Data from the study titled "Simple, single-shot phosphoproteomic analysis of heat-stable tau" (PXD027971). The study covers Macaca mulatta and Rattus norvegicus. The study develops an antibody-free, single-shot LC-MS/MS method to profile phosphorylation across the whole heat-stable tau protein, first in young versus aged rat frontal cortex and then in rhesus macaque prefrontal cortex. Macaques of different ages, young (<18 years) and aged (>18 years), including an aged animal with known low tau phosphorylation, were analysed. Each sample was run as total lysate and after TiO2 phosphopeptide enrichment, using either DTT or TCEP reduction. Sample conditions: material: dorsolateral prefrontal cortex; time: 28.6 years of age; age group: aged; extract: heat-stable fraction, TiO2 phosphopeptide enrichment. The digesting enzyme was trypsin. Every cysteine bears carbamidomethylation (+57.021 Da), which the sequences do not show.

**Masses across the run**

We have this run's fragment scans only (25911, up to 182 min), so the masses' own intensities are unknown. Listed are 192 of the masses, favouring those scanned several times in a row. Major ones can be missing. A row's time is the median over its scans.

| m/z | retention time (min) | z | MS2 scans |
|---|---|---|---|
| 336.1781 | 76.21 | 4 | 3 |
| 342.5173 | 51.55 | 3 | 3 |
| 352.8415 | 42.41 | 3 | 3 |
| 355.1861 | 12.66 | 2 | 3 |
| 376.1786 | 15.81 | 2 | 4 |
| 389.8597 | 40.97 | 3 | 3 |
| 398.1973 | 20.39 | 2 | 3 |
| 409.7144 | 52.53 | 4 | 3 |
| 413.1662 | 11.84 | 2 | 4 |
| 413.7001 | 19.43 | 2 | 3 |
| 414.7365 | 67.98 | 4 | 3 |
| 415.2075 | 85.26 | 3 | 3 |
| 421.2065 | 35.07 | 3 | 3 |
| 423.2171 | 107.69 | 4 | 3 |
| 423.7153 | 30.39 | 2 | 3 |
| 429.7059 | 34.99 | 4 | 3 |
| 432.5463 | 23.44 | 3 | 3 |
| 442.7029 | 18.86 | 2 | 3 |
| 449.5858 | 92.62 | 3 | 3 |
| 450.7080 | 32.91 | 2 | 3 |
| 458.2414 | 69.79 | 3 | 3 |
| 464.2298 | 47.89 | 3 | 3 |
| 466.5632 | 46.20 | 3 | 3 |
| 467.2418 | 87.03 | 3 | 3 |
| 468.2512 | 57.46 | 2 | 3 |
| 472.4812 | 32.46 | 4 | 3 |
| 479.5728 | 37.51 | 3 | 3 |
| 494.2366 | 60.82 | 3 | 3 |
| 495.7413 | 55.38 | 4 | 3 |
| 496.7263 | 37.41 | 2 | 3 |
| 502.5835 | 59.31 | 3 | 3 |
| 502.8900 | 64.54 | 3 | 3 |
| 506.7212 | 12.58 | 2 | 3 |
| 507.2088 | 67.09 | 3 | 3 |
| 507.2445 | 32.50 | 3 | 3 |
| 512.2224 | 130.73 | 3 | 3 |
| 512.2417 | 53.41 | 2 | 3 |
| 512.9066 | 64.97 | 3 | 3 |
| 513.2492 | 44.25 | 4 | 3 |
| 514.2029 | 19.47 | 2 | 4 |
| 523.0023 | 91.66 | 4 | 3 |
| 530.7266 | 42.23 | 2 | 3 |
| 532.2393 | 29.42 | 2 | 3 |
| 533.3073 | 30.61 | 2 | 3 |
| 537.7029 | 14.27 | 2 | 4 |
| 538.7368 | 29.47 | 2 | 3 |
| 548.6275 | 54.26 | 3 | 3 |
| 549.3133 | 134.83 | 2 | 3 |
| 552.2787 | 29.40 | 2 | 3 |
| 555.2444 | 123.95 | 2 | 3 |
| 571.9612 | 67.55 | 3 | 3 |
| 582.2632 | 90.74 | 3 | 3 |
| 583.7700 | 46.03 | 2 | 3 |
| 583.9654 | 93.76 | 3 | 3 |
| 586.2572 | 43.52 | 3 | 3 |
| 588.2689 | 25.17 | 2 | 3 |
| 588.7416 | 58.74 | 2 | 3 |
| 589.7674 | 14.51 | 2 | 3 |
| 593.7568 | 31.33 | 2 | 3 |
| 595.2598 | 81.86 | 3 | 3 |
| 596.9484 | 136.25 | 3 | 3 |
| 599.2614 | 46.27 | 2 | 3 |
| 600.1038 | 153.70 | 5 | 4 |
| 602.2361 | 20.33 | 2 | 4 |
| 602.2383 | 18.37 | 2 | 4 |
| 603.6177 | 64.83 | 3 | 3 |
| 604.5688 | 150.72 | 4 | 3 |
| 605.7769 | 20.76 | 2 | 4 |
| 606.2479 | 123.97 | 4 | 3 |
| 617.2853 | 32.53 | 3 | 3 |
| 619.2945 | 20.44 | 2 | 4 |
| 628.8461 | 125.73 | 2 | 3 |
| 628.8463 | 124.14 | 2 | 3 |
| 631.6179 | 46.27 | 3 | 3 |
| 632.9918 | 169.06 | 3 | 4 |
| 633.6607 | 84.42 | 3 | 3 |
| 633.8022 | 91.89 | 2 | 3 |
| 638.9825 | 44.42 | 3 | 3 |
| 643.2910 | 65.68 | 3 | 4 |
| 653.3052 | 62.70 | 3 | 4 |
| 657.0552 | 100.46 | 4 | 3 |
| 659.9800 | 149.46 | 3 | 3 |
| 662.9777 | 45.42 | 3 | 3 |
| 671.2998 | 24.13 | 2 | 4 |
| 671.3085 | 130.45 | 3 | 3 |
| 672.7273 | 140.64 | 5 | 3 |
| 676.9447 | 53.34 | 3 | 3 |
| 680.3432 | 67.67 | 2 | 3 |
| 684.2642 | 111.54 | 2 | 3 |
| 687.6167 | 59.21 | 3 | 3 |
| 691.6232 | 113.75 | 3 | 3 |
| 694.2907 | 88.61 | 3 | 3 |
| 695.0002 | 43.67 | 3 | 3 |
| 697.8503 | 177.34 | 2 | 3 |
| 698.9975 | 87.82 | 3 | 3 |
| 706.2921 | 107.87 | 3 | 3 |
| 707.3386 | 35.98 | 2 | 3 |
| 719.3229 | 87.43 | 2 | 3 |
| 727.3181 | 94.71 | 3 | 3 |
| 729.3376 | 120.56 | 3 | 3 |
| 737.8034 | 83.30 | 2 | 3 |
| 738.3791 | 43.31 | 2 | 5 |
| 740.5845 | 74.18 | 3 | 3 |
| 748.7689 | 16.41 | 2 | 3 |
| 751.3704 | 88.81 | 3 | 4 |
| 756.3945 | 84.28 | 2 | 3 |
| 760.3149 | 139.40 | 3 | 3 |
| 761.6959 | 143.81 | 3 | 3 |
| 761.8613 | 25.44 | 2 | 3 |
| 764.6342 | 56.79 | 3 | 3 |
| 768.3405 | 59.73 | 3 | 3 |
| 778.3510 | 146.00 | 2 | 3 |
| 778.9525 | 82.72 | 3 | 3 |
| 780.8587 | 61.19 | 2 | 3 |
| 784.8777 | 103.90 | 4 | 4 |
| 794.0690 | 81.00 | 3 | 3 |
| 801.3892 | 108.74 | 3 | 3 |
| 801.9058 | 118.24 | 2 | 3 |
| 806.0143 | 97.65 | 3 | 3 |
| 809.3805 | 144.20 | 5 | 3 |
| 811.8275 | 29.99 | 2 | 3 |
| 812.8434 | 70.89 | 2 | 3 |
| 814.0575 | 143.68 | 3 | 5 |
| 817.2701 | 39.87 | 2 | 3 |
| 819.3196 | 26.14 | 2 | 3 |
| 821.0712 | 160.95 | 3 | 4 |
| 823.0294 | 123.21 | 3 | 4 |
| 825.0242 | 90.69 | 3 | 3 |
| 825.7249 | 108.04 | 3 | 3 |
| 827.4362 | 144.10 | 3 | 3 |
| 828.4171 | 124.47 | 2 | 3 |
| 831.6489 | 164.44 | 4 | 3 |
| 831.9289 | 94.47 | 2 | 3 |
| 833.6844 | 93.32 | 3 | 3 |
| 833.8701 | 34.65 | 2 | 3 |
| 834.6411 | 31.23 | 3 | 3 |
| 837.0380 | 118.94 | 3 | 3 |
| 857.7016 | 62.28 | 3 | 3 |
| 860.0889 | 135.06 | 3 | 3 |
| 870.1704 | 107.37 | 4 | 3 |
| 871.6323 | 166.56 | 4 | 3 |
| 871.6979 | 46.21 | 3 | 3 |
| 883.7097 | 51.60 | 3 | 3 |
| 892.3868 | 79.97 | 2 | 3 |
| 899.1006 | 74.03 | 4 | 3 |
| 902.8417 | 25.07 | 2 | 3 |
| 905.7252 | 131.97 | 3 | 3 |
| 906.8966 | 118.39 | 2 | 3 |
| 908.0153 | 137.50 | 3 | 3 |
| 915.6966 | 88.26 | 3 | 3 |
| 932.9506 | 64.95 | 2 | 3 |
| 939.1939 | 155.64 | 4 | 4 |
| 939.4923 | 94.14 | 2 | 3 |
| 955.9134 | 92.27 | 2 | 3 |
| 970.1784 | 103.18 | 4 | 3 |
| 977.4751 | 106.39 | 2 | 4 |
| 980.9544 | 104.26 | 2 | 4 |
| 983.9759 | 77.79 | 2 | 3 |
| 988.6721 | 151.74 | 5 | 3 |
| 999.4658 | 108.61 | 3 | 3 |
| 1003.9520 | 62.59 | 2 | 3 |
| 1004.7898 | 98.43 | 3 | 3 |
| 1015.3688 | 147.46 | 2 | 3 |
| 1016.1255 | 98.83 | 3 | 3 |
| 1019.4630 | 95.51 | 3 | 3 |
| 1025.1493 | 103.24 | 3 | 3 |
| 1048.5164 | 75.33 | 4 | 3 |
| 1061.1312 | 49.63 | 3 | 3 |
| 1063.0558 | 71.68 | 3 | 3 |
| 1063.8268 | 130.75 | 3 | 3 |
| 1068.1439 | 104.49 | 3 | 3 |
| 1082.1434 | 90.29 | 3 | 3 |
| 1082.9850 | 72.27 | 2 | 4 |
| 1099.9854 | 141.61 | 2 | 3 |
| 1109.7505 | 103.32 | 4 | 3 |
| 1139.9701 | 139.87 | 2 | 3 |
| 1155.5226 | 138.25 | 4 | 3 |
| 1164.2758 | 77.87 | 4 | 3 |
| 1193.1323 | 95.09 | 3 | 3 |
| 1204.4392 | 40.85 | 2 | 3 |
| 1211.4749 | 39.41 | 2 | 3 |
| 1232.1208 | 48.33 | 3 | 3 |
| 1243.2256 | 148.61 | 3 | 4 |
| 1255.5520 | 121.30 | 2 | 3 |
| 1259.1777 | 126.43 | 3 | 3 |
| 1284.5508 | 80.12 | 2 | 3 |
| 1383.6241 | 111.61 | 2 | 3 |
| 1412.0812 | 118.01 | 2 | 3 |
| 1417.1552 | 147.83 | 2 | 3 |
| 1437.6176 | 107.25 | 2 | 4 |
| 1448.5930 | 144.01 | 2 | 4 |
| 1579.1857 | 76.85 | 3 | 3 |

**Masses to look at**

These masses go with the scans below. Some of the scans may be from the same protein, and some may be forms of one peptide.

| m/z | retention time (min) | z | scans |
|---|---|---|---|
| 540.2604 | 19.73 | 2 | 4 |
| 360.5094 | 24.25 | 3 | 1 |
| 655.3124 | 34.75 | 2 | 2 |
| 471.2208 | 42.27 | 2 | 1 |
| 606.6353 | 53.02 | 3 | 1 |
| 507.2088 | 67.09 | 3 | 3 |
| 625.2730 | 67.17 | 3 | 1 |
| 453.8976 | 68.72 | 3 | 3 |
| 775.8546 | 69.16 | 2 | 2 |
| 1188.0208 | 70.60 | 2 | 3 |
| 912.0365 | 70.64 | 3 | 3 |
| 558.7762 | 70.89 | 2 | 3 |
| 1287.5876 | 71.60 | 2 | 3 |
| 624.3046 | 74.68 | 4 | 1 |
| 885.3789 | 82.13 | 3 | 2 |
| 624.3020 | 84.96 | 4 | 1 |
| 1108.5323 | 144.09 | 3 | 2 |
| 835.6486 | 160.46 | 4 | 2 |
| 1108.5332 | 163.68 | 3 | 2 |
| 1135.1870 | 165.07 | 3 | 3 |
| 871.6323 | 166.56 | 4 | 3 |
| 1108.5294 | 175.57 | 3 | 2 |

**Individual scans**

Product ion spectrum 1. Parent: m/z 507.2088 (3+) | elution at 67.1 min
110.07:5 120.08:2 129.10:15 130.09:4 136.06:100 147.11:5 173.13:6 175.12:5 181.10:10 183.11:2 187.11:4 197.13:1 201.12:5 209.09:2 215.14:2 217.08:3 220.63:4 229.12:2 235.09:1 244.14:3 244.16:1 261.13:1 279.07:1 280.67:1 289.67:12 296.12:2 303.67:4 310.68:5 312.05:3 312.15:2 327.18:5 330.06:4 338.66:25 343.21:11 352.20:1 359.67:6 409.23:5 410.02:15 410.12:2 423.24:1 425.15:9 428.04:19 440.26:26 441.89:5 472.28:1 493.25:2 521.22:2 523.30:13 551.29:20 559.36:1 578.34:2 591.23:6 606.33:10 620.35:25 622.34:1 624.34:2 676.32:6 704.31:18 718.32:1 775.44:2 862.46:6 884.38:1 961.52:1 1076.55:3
Annotated peaks:
440.26	y4
620.35	y6-H3PO4
704.31	b6-H3PO4
523.30	y5-H3PO4
343.21	y3
425.15	b3
591.23	b5-H3PO4
359.67	y6^2
175.12	y1
310.68	y6-H3PO4^2
327.18	b3-H3PO4
220.63	y4^2
244.14	b2
296.12	b5-H3PO4^2
718.32	y6
Interpretation: SRT(ph)PS(ph)LPT(ph)PPAR 90%; else S(ph)RTPS(ph)LPT(ph)PPAR 10%
The doubt is over which residue is modified.
Protein: Microtubule-associated protein tau (MAPT, P57786)

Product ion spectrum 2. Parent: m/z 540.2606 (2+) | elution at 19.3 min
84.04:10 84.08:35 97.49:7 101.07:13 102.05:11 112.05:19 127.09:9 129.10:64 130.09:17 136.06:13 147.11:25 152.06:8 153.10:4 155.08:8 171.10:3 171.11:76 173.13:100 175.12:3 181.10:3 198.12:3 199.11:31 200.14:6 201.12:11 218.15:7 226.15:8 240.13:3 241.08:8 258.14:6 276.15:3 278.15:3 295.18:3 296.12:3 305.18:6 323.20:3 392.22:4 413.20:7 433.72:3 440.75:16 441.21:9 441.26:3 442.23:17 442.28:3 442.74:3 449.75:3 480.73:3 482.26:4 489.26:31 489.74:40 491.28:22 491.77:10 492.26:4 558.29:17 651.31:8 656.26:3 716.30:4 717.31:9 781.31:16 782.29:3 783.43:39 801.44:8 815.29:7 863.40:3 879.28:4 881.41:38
Annotated peaks:
171.11	a2
129.10	y1-H2O
489.74	y9^2
783.43	y8-H3PO4
881.41	y8
84.08	Imm-K-NH3
199.11	b2
489.26	y5
147.11	y1
491.28	precursor-H3PO4^2
558.29	y6-H3PO4
130.09	y1-NH3
440.75	y9-H3PO4^2
201.12	y2-NH3
441.21	y8^2
226.15	int(PK)
218.15	y2
305.18	y3
200.14	y2-H2O
278.15	b3-H2O
480.73	y9-H2O^2
296.12	b5^2
323.20	int(PPK)
656.26	y6
863.40	y8-H2O
181.10	b2-H2O
Interpretation: TPPKS(ph)PSSAK 99%
Protein: Microtubule-associated protein tau (MAPT, P57786)

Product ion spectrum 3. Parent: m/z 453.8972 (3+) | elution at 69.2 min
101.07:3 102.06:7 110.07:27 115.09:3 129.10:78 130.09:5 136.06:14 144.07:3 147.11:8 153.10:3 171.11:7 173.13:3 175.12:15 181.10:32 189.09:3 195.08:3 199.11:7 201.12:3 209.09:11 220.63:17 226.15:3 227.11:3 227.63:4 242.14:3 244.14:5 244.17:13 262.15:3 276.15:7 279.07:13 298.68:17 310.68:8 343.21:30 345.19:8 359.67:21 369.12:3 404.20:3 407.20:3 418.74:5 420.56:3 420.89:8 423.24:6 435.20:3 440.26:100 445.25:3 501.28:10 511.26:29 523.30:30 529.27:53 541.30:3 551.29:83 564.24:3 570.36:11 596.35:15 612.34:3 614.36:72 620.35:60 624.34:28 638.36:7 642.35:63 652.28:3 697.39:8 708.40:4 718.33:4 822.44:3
Relative to scan 1, the neutral mass is about 159.93 Da lighter. Recurring here: scan 1's b2, y1, y3, y4, y4^2, y6 and y6^2.
Annotated peaks:
440.26	y4
614.36	a6
642.35	b6
620.35	y6-H3PO4
529.27	b5
181.10	int(TP-H2O)
523.30	y5-H3PO4
343.21	y3
511.26	b5-H2O
624.34	b6-H2O
359.67	y6^2
220.63	y4^2
175.12	y1
279.07	int(PT(ph))
501.28	a5
345.19	b3
310.68	y6-H3PO4^2
171.11	int(TP-CO)
199.11	int(TP)
423.24	y4-NH3
244.14	b2
718.33	y6
407.20	y7-H2O^2
822.44	b8-H3PO4
227.11	b2-NH3
173.13	int(SL-CO)
262.15	y5-H3PO4^2
201.12	int(SL)
Interpretation: SRTPSLPT(ph)PPAR 99%
Protein: Microtubule-associated protein tau (MAPT, P57786)

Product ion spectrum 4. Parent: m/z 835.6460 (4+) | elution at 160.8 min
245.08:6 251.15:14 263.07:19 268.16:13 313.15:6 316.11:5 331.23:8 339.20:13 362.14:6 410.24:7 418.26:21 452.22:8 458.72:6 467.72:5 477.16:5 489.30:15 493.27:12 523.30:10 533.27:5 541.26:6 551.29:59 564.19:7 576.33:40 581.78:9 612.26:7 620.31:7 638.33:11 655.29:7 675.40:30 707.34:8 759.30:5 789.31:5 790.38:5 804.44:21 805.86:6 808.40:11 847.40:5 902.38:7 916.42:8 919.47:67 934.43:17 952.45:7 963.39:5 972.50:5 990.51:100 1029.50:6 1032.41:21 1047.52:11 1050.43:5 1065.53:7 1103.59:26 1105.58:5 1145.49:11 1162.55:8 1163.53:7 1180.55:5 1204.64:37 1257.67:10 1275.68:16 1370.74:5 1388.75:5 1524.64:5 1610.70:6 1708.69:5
Annotated peaks:
990.51	y10
919.47	y9
551.29	b5
576.33	y6
1204.64	y12
675.40	y7
1103.59	y11
418.26	y4
804.44	y8
1032.41	b10-H2O
263.07	int(DM(ox))
1275.68	y13
489.30	y5
251.15	b2
339.20	int(PQL)
808.40	b8-H3PO4
1145.49	b11-H2O
638.33	b6
1257.67	y13-H2O
523.30	a5
707.34	b7-H3PO4
452.22	b4
331.23	y3
620.31	b6-H2O
952.45	b10-H3PO4
1065.53	b11-H3PO4
410.24	int(PQLA)
313.15	int(SPQ)
245.08	int(DE)
362.14	int(DM(ox)V)
1050.43	b10
972.50	y10-H2O
1388.75	y14
477.16	int(DM(ox)VD)
1180.55	b12-H3PO4
1524.64	b14
1370.74	y14-H2O
963.39	b9
1708.69	b16-H2O
316.11	int(ADE)
Interpretation: HLSNVSS(ph)TGSIDM(ox)VDSPQLATLADEVSASLAK 70%; else HLSNVSST(ph)GSIDM(ox)VDSPQLATLADEVSASLAK 20%; else HLSNVS(ph)STGSIDM(ox)VDSPQLATLADEVSASLAK 5%
The doubt is over which residue is modified.
Protein: Microtubule-associated protein tau (MAPT, P57786)

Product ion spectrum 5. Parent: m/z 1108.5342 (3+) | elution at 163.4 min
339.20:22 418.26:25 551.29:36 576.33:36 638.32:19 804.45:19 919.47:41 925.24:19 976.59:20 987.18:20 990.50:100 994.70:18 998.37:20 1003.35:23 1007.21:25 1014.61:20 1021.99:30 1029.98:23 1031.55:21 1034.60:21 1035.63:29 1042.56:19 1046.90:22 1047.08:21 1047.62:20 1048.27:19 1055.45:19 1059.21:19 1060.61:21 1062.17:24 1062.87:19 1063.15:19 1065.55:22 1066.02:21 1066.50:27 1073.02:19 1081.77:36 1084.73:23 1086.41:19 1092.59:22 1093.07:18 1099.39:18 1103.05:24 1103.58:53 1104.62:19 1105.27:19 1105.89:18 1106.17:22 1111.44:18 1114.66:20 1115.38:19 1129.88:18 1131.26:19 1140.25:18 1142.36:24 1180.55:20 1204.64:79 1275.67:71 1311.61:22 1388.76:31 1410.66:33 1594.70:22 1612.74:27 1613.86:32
Annotated peaks:
990.50	y10
1204.64	y12
1275.67	y13
1103.58	y11
919.47	y9
576.33	y6
551.29	b5
1410.66	b14-H3PO4
1613.86	y16
1388.76	y14
1612.74	b16-H3PO4
418.26	y4
339.20	int(PQL)
1311.61	b13-H3PO4
1180.55	b12-H3PO4
804.45	y8
638.32	b6
Interpretation: HLSNVSS(ph)TGSIDMVDSPQLATLADEVSASLAK 35%; else HLSNVSSTGS(ph)IDMVDSPQLATLADEVSASLAK 30%; else HLSNVSST(ph)GSIDMVDSPQLATLADEVSASLAK 15%; else HLSNVSSTGSIDMVDS(ph)PQLATLADEVSASLAK 15%
The doubt is over which residue is modified.
Protein: Microtubule-associated protein tau (MAPT, P57786)

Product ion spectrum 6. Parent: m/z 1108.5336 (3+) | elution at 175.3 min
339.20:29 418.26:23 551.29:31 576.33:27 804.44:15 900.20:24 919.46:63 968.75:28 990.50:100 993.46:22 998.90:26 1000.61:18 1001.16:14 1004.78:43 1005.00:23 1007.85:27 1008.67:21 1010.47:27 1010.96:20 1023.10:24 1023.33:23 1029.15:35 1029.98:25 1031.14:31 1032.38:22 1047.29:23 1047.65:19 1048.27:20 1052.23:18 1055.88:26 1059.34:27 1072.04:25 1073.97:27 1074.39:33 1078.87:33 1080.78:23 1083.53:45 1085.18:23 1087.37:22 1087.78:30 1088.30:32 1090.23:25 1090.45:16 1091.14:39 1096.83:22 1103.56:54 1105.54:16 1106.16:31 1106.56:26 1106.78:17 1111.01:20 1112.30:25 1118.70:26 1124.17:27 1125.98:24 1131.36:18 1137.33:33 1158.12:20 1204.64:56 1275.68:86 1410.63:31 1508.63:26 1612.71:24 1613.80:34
Annotated peaks:
990.50	y10
1275.68	y13
919.46	y9
1204.64	y12
1083.53	b11
1410.63	b14-H2O
551.29	b5
339.20	int(PQL)
576.33	y6
1072.04	y21-H3PO4^2
1612.71	b16-H3PO4
418.26	y4
1111.01	b21^2
804.44	y8
Interpretation: HLSNVSSTGSIDMVDS(ph)PQLATLADEVSASLAK 65%; else HLSNVS(ph)STGSIDMVDSPQLATLADEVSASLAK 5%; else HLSNVSS(ph)TGSIDMVDSPQLATLADEVSASLAK 5%; else HLSNVSSTGS(ph)IDMVDSPQLATLADEVSASLAK 5%
The doubt is over which residue is modified.
Protein: Microtubule-associated protein tau (MAPT, P57786)

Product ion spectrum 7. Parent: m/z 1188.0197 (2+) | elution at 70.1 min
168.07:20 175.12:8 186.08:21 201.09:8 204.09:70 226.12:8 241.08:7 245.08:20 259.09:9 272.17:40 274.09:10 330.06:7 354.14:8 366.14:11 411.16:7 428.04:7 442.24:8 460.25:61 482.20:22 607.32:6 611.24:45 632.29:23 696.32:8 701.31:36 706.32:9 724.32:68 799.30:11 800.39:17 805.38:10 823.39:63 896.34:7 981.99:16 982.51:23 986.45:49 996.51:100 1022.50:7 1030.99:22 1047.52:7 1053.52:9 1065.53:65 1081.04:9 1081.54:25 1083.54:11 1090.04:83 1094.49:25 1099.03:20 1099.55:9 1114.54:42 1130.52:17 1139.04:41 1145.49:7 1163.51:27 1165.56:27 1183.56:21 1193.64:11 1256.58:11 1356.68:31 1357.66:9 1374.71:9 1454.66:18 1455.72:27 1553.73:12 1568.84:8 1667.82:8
Annotated peaks:
996.51	y10-H3PO4
724.32	b7
823.39	b8
460.25	y4
986.45	b9
611.24	b6
1114.54	b10
1139.04	precursor-H3PO4^2
272.17	y2
701.31	y7-H3PO4
1163.51	y11-H3PO4
1094.49	y10
632.29	y6
482.20	b5
1030.99	y19-H3PO4^2
1183.56	b11-H3PO4
1454.66	y13-H3PO4
800.39	y8-H3PO4
1553.73	y14-H3PO4
366.14	int(VVS(ph))
799.30	y7
805.38	b8-H2O
706.32	b7-H2O
354.14	b3
175.12	y1
201.09	int(AE)
442.24	y4-H2O
411.16	b4
Interpretation: TDHGAEIVYKS(ph)PVVS(ph)GDTSPR 95%
Protein: Microtubule-associated protein tau (MAPT, P57786)

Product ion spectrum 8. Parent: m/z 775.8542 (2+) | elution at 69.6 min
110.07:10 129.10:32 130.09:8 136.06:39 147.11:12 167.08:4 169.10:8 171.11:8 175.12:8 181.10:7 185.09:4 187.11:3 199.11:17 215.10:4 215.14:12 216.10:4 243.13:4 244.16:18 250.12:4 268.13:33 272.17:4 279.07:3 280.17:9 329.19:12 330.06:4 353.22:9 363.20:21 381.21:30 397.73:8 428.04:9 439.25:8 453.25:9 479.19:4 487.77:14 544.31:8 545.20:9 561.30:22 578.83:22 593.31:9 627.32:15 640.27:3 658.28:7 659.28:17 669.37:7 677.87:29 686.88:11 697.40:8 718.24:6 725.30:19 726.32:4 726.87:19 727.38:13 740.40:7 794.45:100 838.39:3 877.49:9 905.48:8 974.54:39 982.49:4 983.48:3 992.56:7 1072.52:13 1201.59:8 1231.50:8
Annotated peaks:
794.45	y7
974.54	y9-H3PO4
268.13	b3-H3PO4
129.10	y1-H2O
381.21	b4-H3PO4
726.87	precursor-H3PO4^2
244.16	y2
659.28	b6-H3PO4
199.11	b2
487.77	y9-H3PO4^2
1072.52	y9
147.11	y1
877.49	y8-H3PO4
593.31	y10^2
130.09	y1-NH3
171.11	a2
544.31	y10-H3PO4^2
397.73	y7^2
697.40	y6
169.10	int(PA)
439.25	y8-H3PO4^2
181.10	b2-H2O
479.19	b4
279.07	int(PT(ph))
Interpretation: TPS(ph)LPT(ph)PPAREPK 50%; else T(ph)PSLPT(ph)PPAREPK 50%
The doubt is over which residue is modified.
Protein: Microtubule-associated protein tau (MAPT, P57786)

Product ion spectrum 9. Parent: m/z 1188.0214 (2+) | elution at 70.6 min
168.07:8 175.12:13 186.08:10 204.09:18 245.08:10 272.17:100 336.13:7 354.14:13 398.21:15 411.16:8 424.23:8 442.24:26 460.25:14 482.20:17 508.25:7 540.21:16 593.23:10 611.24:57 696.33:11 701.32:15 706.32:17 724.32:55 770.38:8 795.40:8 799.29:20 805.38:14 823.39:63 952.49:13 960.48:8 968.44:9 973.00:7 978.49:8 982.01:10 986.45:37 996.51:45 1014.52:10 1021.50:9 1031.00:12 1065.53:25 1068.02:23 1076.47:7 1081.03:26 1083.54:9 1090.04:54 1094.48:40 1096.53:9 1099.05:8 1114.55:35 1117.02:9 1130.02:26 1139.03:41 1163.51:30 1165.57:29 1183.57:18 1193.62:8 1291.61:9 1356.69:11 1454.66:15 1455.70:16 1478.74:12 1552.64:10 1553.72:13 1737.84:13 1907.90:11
Same precursor as scan 7. A modification may sit on another residue here, which would move the fragments between the two sites. Recurring here: scan 7's b7, b8, b9, b10, y1, y2, y7 and y10.
Annotated peaks:
272.17	y2
823.39	b8
611.24	b6
724.32	b7
996.51	y10-H3PO4
1139.03	precursor-H3PO4^2
1094.48	y10
986.45	b9
1114.55	b10
1163.51	y11-H3PO4
442.24	y4-H3PO4
799.29	y7
1183.57	b11-H3PO4
706.32	b7-H2O
482.20	b5
540.21	y4
701.32	y7-H3PO4
1454.66	y13-H3PO4
805.38	b8-H2O
175.12	y1
1737.84	b17-H3PO4
1553.72	y14-H3PO4
354.14	b3
1031.00	y19-H3PO4^2
696.33	a7
593.23	b6-H2O
1552.64	y13
1291.61	y12-H3PO4
968.44	b9-H2O
1096.53	b10-H2O
411.16	b4
795.40	a8
1076.47	y10-H2O
336.13	b3-H2O
Interpretation: TDHGAEIVYKS(ph)PVVSGDTS(ph)PR 95%
Protein: Microtubule-associated protein tau (MAPT, P57786)

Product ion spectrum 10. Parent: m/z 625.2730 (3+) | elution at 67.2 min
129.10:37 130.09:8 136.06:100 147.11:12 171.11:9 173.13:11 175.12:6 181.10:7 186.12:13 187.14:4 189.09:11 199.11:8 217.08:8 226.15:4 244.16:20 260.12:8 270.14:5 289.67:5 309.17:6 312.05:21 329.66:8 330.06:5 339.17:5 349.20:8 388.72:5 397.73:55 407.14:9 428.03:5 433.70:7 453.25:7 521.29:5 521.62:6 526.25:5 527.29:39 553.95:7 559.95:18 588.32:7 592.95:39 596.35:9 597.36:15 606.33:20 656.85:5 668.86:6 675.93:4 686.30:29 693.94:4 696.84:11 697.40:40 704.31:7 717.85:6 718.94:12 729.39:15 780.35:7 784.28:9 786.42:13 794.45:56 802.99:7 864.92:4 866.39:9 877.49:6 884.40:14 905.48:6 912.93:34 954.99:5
Relative to scan 1, the neutral mass is about 354.19 Da heavier. Shifted by that mass, divided by the ion's charge: scan 1's y3 to 697.40 (y6 here), y4 to 794.45 (y7 here), y4^2 to 397.73 (y7^2 here).
Annotated peaks:
794.45	y7
397.73	y7^2
697.40	y6
129.10	y1-H2O
244.16	y2
147.11	y1
407.14	b3-H3PO4
784.28	b6-H2O
349.20	y6^2
130.09	y1-NH3
704.31	b6-H3PO4
877.49	y8-H3PO4
388.72	y7-H2O^2
226.15	y2-H2O
Interpretation: S(ph)RT(ph)PSLPT(ph)PPAREPK 75%; else S(ph)RTPS(ph)LPT(ph)PPAREPK 5%; else S(ph)RT(ph)PS(ph)LPTPPAREPK 5%; else SRT(ph)PS(ph)LPT(ph)PPAREPK 5%
The doubt is over which residue is modified.
Protein: Microtubule-associated protein tau (MAPT, P57786)

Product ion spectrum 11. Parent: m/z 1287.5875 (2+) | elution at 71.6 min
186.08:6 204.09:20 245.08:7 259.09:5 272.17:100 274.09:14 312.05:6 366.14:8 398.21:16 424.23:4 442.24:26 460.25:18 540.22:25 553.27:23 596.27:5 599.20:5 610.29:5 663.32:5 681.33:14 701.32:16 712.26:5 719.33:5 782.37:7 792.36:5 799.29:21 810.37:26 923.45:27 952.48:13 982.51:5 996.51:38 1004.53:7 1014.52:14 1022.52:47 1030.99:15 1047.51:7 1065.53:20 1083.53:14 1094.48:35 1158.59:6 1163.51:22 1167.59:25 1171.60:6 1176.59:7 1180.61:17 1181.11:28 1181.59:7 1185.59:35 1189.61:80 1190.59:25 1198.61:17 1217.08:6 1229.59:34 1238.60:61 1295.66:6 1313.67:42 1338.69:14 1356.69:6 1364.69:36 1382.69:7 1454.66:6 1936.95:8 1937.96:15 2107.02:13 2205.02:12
Relative to scan 9, this peptide measures about 199.13 Da heavier. Recurring here: that scan's y2, y4, y7 and y10. Moved by the same mass: that scan's b3 to 553.27 (b5 here), b4 to 610.29 (b6 here), b5 to 681.33 (b7 here), b6 to 810.37 (b8 here), b7 to 923.45 (b9 here).
Annotated peaks:
272.17	y2
1238.60	precursor-H3PO4^2
1022.52	b10
1313.67	b12
996.51	y10-H3PO4
1185.59	b11
1094.48	y10
923.45	b9
810.37	b8
442.24	y4-H3PO4
1167.59	b11-H2O
540.22	y4
553.27	b5
1163.51	y11-H3PO4
799.29	y7
701.32	y7-H3PO4
1030.99	y19-H3PO4^2
1937.96	b19-H3PO4+i
681.33	b7
2205.02	b21-H3PO4
1936.95	b19-H3PO4
1382.69	b13-H3PO4
782.37	a8
1004.53	b10-H2O
1295.66	b12-H2O
1454.66	y13-H3PO4
792.36	b8-H2O
663.32	b7-H2O
610.29	b6
712.26	y6
Interpretation: AKTDHGAEIVYKS(ph)PVVSGDTS(ph)PR 98%
Protein: Microtubule-associated protein tau (MAPT, P57786)

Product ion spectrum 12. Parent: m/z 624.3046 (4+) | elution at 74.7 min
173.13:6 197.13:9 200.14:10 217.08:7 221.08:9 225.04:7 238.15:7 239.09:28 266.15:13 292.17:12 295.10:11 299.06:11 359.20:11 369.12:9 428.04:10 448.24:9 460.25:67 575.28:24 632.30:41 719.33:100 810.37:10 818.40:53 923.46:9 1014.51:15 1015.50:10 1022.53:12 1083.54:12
Relative to scan 11, the neutral mass is about 79.97 Da lighter. Recurring here: scan 11's b8, b9 and b10. Shifted by that mass: that scan's y4 to 460.25, y6 to 632.30, y7 to 719.33, y10 to 1014.51.
Annotated peaks:
719.33	y7
460.25	y4
818.40	y8
632.30	y6
575.28	y5
1014.51	y10
1083.54	y11-H3PO4
292.17	int(YK)
1022.53	b10
359.20	y3
200.14	b2
810.37	b8
923.46	b9
197.13	int(PV)
217.08	int(TD)
Interpretation: AKTDHGAEIVYKS(ph)PVVSGDTSPR 98%
Protein: Microtubule-associated protein tau (MAPT, P57786)

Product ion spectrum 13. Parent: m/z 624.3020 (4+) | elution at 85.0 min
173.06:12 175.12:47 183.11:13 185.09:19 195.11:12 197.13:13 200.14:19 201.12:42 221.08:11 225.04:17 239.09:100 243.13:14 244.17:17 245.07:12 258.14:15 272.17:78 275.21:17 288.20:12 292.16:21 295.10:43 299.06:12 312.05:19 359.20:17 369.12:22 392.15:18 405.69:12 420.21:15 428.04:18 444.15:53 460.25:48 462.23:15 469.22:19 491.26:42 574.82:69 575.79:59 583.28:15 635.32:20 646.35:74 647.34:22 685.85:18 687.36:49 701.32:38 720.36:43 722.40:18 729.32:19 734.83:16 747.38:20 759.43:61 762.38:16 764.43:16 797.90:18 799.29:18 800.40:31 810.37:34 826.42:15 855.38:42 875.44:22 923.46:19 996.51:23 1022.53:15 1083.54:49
Same precursor as scan 12, but 10 min later. A modification may sit on another residue here, which would move the fragments between the two sites. The peaks in common include scan 12's b2, b8, b9, b10, y3 and y4.
Annotated peaks:
272.17	y2
1083.54	y11-H3PO4
460.25	y4
175.12	y1
701.32	y7-H3PO4
810.37	b8
800.40	y8-H3PO4
996.51	y10-H3PO4
200.14	b2
923.46	b9
799.29	y7
359.20	y3
462.23	b9^2
1022.53	b10
183.11	b2-NH3
405.69	b8^2
Interpretation: AKTDHGAEIVYKSPVVS(ph)GDTSPR 95%
Protein: Microtubule-associated protein tau (MAPT, P57786)

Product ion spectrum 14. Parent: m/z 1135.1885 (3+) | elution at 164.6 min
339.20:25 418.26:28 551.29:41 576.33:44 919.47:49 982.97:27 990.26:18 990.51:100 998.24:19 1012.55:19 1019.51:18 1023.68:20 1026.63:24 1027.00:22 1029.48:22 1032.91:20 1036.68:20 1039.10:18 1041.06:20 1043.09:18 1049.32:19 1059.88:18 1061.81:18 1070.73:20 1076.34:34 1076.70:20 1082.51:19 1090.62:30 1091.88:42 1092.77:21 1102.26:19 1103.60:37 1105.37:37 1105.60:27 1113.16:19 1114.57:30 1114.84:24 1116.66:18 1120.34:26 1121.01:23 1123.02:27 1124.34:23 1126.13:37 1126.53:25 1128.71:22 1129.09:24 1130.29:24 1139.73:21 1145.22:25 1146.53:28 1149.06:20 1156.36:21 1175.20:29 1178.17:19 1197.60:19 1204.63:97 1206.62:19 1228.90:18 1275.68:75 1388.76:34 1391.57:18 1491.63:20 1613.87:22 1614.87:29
Annotated peaks:
990.51	y10
1204.63	y12
1275.68	y13
919.47	y9
576.33	y6
551.29	b5
1103.60	y11
1388.76	y14
1614.87	y16+i
418.26	y4
339.20	int(PQL)
1121.01	y21^2
1613.87	y16
1491.63	b14-NH3
1391.57	b13-H2O
Interpretation: HLSNVSS(ph)TGSIDMVDS(ph)PQLATLADEVSASLAK 20%; else HLSNVS(ph)STGSIDMVDS(ph)PQLATLADEVSASLAK 15%; else HLSNVSSTGS(ph)IDMVDS(ph)PQLATLADEVSASLAK 15%; else HLSNVSST(ph)GSIDMVDS(ph)PQLATLADEVSASLAK 10%
The doubt is over which residue is modified.
Protein: Microtubule-associated protein tau (MAPT, P57786), if the peptide is right

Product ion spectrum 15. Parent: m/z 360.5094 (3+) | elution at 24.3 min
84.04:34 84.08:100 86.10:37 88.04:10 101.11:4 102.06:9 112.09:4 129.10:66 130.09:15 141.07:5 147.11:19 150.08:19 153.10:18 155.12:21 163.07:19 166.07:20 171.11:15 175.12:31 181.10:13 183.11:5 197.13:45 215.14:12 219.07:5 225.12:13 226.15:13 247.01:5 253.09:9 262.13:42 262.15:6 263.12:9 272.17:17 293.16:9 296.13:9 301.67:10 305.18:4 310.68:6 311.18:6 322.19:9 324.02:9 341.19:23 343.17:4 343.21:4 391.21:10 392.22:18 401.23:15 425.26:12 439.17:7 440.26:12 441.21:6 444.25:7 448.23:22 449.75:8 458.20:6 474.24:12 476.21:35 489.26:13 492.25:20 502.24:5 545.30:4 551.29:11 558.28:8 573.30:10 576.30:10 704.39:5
The same neutral mass as scan 2, at another charge, but 5 min later. A modification may sit on another residue here, which would move the fragments between the two sites. Recurring here: scan 2's b5^2, y1, y3 and y5.
Annotated peaks:
84.08	Imm-K-NH3
129.10	y1-H2O
147.11	y1
392.22	y4
130.09	y1-NH3
401.23	y8^2
181.10	b2-H3PO4
489.26	y5
576.30	y6
296.13	b5^2
558.28	y6-H2O
449.75	y9^2
458.20	b9-H2O^2
704.39	y7
305.18	y3
101.11	Imm-K
Interpretation: T(ph)PPKSPSSAK 60%; else T(ph)PPKSPSASK 30%
The evidence is split between these peptides.
Protein: Microtubule-associated protein tau (MAPT, P57786), if the peptide is right

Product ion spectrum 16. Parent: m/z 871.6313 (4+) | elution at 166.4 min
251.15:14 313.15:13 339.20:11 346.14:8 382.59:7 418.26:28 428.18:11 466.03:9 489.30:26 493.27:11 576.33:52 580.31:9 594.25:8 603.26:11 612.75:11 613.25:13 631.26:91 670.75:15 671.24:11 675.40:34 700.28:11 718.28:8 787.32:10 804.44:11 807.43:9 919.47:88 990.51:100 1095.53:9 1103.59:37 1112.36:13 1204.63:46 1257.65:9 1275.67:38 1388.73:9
Annotated peaks:
990.51	y10
631.26	b5
919.47	y9
576.33	y6
1204.63	y12
1275.67	y13
1103.59	y11
675.40	y7
418.26	y4
489.30	y5
670.75	b12-H3PO4^2
251.15	b2
1112.36	b10-H3PO4
613.25	b5-H2O
313.15	int(SPQ)
700.28	b6-H2O
339.20	int(PQL)
804.44	y8
428.18	int(DSPQ)
603.26	a5
787.32	b7-H3PO4
1257.65	y13-H2O
718.28	b6
346.14	int(DMV)
Interpretation: HLS(ph)NVSS(ph)T(ph)GSIDMVDSPQLATLADEVSASLAK 15%; else HLS(ph)NVSS(ph)TGS(ph)IDMVDSPQLATLADEVSASLAK 15%; else HLS(ph)NVS(ph)S(ph)TGSIDMVDSPQLATLADEVSASLAK 15%; else HLS(ph)NVS(ph)STGS(ph)IDMVDSPQLATLADEVSASLAK 10%
The doubt is over which residue is modified.
Protein: Microtubule-associated protein tau (MAPT, P57786), if the peptide is right

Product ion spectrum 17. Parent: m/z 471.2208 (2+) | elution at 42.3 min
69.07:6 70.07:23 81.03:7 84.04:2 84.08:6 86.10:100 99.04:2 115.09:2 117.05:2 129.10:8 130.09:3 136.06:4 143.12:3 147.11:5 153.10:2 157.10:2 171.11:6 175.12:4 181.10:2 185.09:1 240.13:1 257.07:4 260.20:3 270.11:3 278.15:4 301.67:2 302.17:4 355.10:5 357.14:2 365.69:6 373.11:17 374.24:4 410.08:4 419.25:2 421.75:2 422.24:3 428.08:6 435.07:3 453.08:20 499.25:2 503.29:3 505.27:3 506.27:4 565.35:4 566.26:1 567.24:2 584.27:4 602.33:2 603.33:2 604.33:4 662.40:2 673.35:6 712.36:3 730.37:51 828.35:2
Annotated peaks:
86.10	Imm-L/I
730.37	y7-H3PO4
129.10	y1-H2O
171.11	b2
673.35	y6-H3PO4
365.69	y7-H3PO4^2
84.08	Imm-K-NH3
147.11	y1
374.24	y3
584.27	b6-H3PO4
604.33	y5
422.24	precursor-H3PO4^2
503.29	y4
260.20	y2
143.12	a2
130.09	y1-NH3
828.35	y7
153.10	b2-H2O
84.04	Imm-E-H2O
240.13	b3-H3PO4
Interpretation: IGS(ph)TENLK 99%
Protein: Microtubule-associated protein tau (MAPT, P57786)

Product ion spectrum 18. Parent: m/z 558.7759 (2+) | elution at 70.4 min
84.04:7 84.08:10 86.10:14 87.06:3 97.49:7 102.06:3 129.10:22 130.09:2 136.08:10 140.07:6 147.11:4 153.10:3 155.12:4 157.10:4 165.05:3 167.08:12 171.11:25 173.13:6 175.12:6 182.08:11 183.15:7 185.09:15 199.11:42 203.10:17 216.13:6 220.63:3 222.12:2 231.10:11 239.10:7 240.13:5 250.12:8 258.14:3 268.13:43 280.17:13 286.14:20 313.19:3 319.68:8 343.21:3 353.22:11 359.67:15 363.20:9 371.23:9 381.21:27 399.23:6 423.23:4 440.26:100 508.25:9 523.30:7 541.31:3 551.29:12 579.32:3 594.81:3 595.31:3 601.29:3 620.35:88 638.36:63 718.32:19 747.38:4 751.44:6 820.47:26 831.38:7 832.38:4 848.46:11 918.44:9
Relative to scan 3, this peptide measures about 243.13 Da lighter. The peaks in common include that scan's y1, y3 and y4.
Annotated peaks:
440.26	y4
620.35	y6-H2O
638.36	y6
268.13	b3-H3PO4
199.11	b2
381.21	b4-H3PO4
820.47	y8-H3PO4
171.11	a2
86.10	Imm-L/I
918.44	y8
508.25	y9^2
319.68	y6^2
523.30	y5-H2O
175.12	y1
751.44	y7
423.23	y4-NH3
541.31	y5
343.21	y3
579.32	b6-H3PO4
Interpretation: TPS(ph)LPTPPAR 60%; else TPSLPT(ph)PPAR 40%
The doubt is over which residue is modified.
Protein: Microtubule-associated protein tau (MAPT, P57786)

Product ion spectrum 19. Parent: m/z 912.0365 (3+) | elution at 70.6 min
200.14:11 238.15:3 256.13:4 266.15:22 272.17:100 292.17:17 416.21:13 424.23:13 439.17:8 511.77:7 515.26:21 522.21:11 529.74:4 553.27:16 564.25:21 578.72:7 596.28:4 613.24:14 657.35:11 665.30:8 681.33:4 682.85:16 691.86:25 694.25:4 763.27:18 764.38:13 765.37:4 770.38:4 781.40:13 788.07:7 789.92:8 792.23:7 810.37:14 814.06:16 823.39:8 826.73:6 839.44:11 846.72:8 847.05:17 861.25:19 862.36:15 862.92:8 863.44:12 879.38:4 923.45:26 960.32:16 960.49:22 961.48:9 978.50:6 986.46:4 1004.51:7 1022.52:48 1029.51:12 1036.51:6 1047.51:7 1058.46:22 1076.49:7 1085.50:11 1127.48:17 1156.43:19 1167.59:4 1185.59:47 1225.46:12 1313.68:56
Compared with scan 11, the neutral mass is about 159.93 Da heavier. Shared peaks include that scan's b5, b7, b8, b9, b10, b11, b12 and y2.
Annotated peaks:
272.17	y2
1313.68	b12
1022.52	b10
1185.59	b11
923.45	b9
691.86	b13-H3PO4^2
1156.43	y10-H3PO4
861.25	y7-H3PO4
292.17	int(YK)
553.27	b5
960.32	y8-H3PO4
810.37	b8
416.21	b4
657.35	b12^2
522.21	y4-H3PO4
200.14	b2
789.92	b15-H3PO4^2
439.17	y3
578.72	y10-H3PO4^2
792.23	y6
1004.51	b10-H2O
511.77	b10^2
694.25	y6-H3PO4
879.38	precursor-H3PO4^3
681.33	b7
Interpretation: AKTDHGAEIVYKS(ph)PVVS(ph)GDT(ph)S(ph)PR 99%
Protein: Microtubule-associated protein tau (MAPT, P57786)

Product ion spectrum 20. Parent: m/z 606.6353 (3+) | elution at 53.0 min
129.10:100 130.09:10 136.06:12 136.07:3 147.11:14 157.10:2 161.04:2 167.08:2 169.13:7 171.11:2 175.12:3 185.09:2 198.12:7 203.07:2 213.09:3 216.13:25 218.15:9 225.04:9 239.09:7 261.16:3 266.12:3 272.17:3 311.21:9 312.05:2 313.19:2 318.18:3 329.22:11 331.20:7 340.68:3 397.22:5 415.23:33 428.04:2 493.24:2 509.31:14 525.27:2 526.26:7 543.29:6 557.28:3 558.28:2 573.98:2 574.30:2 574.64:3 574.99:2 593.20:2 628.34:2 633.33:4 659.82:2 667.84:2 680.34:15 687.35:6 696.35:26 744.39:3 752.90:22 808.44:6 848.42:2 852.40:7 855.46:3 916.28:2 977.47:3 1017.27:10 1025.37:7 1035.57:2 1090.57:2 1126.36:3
Annotated peaks:
129.10	y1-H2O
415.23	y5
696.35	y14-H3PO4^2
216.13	b2
752.90	y15-H3PO4^2
680.34	y7
147.11	y1
329.22	b3
130.09	y1-NH3
311.21	b3-H2O
198.12	b2-H2O
526.26	y6-NH3
543.29	y6
808.44	y8
633.33	y12^2
318.18	y4
261.16	y3
340.68	y7^2
266.12	int(HQ)
1035.57	y10
667.84	y13-H3PO4^2
573.98	precursor-H3PO4^3
171.11	int(IG)
Interpretation: SKIGS(ph)TENLKHQPGGGK 90%; else SKIGST(ph)ENLKHQPGGGK 10%
The doubt is over which residue is modified.
Protein: Microtubule-associated protein tau (MAPT, P57786)

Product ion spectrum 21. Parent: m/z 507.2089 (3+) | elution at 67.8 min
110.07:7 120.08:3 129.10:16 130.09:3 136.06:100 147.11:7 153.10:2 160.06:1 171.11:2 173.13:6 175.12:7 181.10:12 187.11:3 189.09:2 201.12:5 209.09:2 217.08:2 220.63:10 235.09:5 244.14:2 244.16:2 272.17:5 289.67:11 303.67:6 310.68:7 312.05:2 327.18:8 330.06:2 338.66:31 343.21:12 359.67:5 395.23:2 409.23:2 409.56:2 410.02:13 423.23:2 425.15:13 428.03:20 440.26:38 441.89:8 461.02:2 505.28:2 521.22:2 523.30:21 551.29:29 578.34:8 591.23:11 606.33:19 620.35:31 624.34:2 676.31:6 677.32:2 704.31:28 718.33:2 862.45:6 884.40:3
The same precursor as scan 1. Recurring here: scan 1's b2, b3, y1, y3, y4, y4^2, y6 and y6^2.
Annotated peaks:
440.26	y4
620.35	y6-H3PO4
704.31	b6-H3PO4
523.30	y5-H3PO4
425.15	b3
343.21	y3
591.23	b5-H3PO4
220.63	y4^2
327.18	b3-H3PO4
310.68	y6-H3PO4^2
175.12	y1
359.67	y6^2
244.14	b2
718.33	y6
423.23	y4-NH3
Interpretation: SRT(ph)PS(ph)LPT(ph)PPAR 85%; else S(ph)RTPS(ph)LPT(ph)PPAR 15%
The doubt is over which residue is modified.
Protein: Microtubule-associated protein tau (MAPT, P57786)

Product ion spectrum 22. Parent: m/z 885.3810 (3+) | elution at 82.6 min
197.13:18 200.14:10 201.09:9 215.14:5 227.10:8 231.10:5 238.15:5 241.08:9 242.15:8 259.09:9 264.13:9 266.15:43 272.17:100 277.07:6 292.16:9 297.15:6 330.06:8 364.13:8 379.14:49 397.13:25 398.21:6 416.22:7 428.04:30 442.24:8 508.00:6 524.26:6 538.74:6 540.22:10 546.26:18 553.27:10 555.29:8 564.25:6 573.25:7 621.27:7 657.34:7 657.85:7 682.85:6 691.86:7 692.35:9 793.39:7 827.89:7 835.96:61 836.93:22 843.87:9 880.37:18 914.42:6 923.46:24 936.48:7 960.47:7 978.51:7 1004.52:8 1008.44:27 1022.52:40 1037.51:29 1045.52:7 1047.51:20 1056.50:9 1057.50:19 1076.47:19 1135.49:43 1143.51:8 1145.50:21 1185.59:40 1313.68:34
Against scan 11, this peptide measures about 79.96 Da heavier. The peaks in common include that scan's b5, b9, b10, b11, b12, y2 and y4.
Annotated peaks:
272.17	y2
1185.59	b11
1022.52	b10
1313.68	b12
923.46	b9
1076.47	y10-H3PO4
553.27	b5
540.22	y4
200.14	b2
442.24	y4-H3PO4
1004.52	b10-H2O
364.13	int(S(ph)PV)
416.22	b4
691.86	b13-H3PO4^2
657.85	b12^2+i
657.34	b12^2
538.74	y10-H3PO4^2
Interpretation: AKTDHGAEIVYKS(ph)PVVS(ph)GDTS(ph)PR 95%
Protein: Microtubule-associated protein tau (MAPT, P57786)

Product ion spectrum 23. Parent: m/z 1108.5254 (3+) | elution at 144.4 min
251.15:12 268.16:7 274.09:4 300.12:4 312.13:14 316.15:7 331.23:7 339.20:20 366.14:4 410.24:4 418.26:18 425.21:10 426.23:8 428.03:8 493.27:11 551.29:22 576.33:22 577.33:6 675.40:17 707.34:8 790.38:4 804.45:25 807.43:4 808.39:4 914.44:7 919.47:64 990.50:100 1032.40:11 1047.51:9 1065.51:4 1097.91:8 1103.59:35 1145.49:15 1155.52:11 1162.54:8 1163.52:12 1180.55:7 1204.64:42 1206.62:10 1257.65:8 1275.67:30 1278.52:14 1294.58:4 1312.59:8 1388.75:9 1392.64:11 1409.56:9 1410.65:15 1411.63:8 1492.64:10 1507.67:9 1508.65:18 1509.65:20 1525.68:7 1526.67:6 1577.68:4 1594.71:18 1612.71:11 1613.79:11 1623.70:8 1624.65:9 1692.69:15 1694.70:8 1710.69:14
Annotated peaks:
990.50	y10
919.47	y9
1204.64	y12
1103.59	y11
1275.67	y13
804.45	y8
576.33	y6
551.29	b5
339.20	int(PQL)
1509.65	b14+i
418.26	y4
1508.65	b14
675.40	y7
1145.49	b11-H2O
1692.69	b16-H2O
1410.65	b14-H3PO4
1710.69	b16
1278.52	b12
1163.52	b11
251.15	b2
1612.71	b16-H3PO4
1032.40	b10-H2O
1388.75	y14
1409.56	b13
1623.70	b15
1257.65	y13-H2O
707.34	b7-H3PO4
316.15	int(SID)
1525.68	b15-H3PO4
331.23	y3
1180.55	b12-H3PO4
807.43	y16^2
808.39	b8-H3PO4
300.12	int(DSP)
1065.51	b11-H3PO4
410.24	int(PQLA)
Interpretation: HLSNVS(ph)STGSIDMVDSPQLATLADEVSASLAK 40%; else HLSNVSS(ph)TGSIDMVDSPQLATLADEVSASLAK 35%; else HLSNVSST(ph)GSIDMVDSPQLATLADEVSASLAK 15%
The doubt is over which residue is modified.
Protein: Microtubule-associated protein tau (MAPT, P57786)

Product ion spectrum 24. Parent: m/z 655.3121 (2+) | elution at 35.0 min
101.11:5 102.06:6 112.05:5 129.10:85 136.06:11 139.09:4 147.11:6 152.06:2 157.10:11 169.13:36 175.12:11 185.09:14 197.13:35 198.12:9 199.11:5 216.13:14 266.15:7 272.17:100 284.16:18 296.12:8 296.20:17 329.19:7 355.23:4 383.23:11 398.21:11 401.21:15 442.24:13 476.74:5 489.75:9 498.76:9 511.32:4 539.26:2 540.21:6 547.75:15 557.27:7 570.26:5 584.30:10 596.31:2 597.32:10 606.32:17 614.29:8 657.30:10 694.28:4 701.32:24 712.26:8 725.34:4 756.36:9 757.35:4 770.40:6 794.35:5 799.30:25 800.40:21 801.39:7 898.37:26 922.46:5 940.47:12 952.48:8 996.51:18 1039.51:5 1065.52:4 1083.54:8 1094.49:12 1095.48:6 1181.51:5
Relative to scan 7, this peptide measures about 1065.42 Da lighter. The peaks in common include scan 7's y1, y2, y7 and y10.
Annotated peaks:
272.17	y2
169.13	int(PV-CO)
197.13	int(PV)
898.37	y8
799.30	y7
701.32	y7-H3PO4
284.16	int(SPV)
996.51	y10-H3PO4
296.20	int(PVV)
606.32	precursor-H3PO4^2
547.75	y10^2
216.13	b2
185.09	int(SP)
442.24	y4-H3PO4
1094.49	y10
940.47	b10-H3PO4
175.12	y1
383.23	int(SPVV)
157.10	int(SP-CO)
498.76	y10-H3PO4^2
198.12	b2-H2O
1083.54	y11-H3PO4
614.29	y6-H3PO4
712.26	y6
266.15	int(SPV-H2O)
557.27	y5-H3PO4
540.21	y4
770.40	b8
101.11	a1
1181.51	y11
199.11	b2-NH3
511.32	b5
Interpretation: KSPVVSGDTS(ph)PR 95%
Protein: Microtubule-associated protein tau (MAPT, P57786)

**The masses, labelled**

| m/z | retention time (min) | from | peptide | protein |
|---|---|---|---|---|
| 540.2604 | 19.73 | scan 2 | TPPKS(ph)PSSAK | MAPT |
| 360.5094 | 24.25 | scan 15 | T(ph)PPKSPSSAK (uncertain) | MAPT, if the peptide is right |
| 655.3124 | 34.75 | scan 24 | KSPVVSGDTS(ph)PR | MAPT |
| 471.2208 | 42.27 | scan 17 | IGS(ph)TENLK | MAPT |
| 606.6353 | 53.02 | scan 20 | SKIGS(ph)TENLKHQPGGGK (site uncertain) | MAPT |
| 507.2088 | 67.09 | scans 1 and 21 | SRT(ph)PS(ph)LPT(ph)PPAR (site uncertain) | MAPT |
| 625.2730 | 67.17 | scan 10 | S(ph)RT(ph)PSLPT(ph)PPAREPK (site uncertain) | MAPT |
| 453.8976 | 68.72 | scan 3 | SRTPSLPT(ph)PPAR | MAPT |
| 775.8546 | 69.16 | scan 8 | TPS(ph)LPT(ph)PPAREPK (site uncertain) | MAPT |
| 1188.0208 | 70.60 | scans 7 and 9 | TDHGAEIVYKS(ph)PVVS(ph)GDTSPR | MAPT |
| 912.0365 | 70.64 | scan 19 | AKTDHGAEIVYKS(ph)PVVS(ph)GDT(ph)S(ph)PR | MAPT |
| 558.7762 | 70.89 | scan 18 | TPS(ph)LPTPPAR (site uncertain) | MAPT |
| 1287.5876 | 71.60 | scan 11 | AKTDHGAEIVYKS(ph)PVVSGDTS(ph)PR | MAPT |
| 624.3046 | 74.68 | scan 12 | AKTDHGAEIVYKS(ph)PVVSGDTSPR | MAPT |
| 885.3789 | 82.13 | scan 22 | AKTDHGAEIVYKS(ph)PVVS(ph)GDTS(ph)PR | MAPT |
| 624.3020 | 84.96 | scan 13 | AKTDHGAEIVYKSPVVS(ph)GDTSPR | MAPT |
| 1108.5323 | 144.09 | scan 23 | HLSNVS(ph)STGSIDMVDSPQLATLADEVSASLAK (site uncertain) | MAPT |
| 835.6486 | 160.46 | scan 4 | HLSNVSS(ph)TGSIDM(ox)VDSPQLATLADEVSASLAK (site uncertain) | MAPT |
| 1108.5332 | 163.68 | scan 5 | HLSNVSS(ph)TGSIDMVDSPQLATLADEVSASLAK (site uncertain) | MAPT |
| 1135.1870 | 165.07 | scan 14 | HLSNVSS(ph)TGSIDMVDS(ph)PQLATLADEVSASLAK (only a guess) | MAPT, if the peptide is right |
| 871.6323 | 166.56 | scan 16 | HLS(ph)NVSS(ph)T(ph)GSIDMVDSPQLATLADEVSASLAK (only a guess) | MAPT, if the peptide is right |
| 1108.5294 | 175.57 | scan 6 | HLSNVSSTGSIDMVDS(ph)PQLATLADEVSASLAK (site uncertain) | MAPT |

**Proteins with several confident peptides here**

- Scans 1, 2, 3, 4, 5, 6, 7, 8, 9, 10, 11, 12, 13, 17, 18, 19, 20, 21, 22, 23 and 24: 11 peptides of Microtubule-associated protein tau (MAPT, P57786). These scans cover residues 228-242, 249-258, 276-292 and 402-456 of its 459 residues. Scans 14, 15 and 16 may belong here too.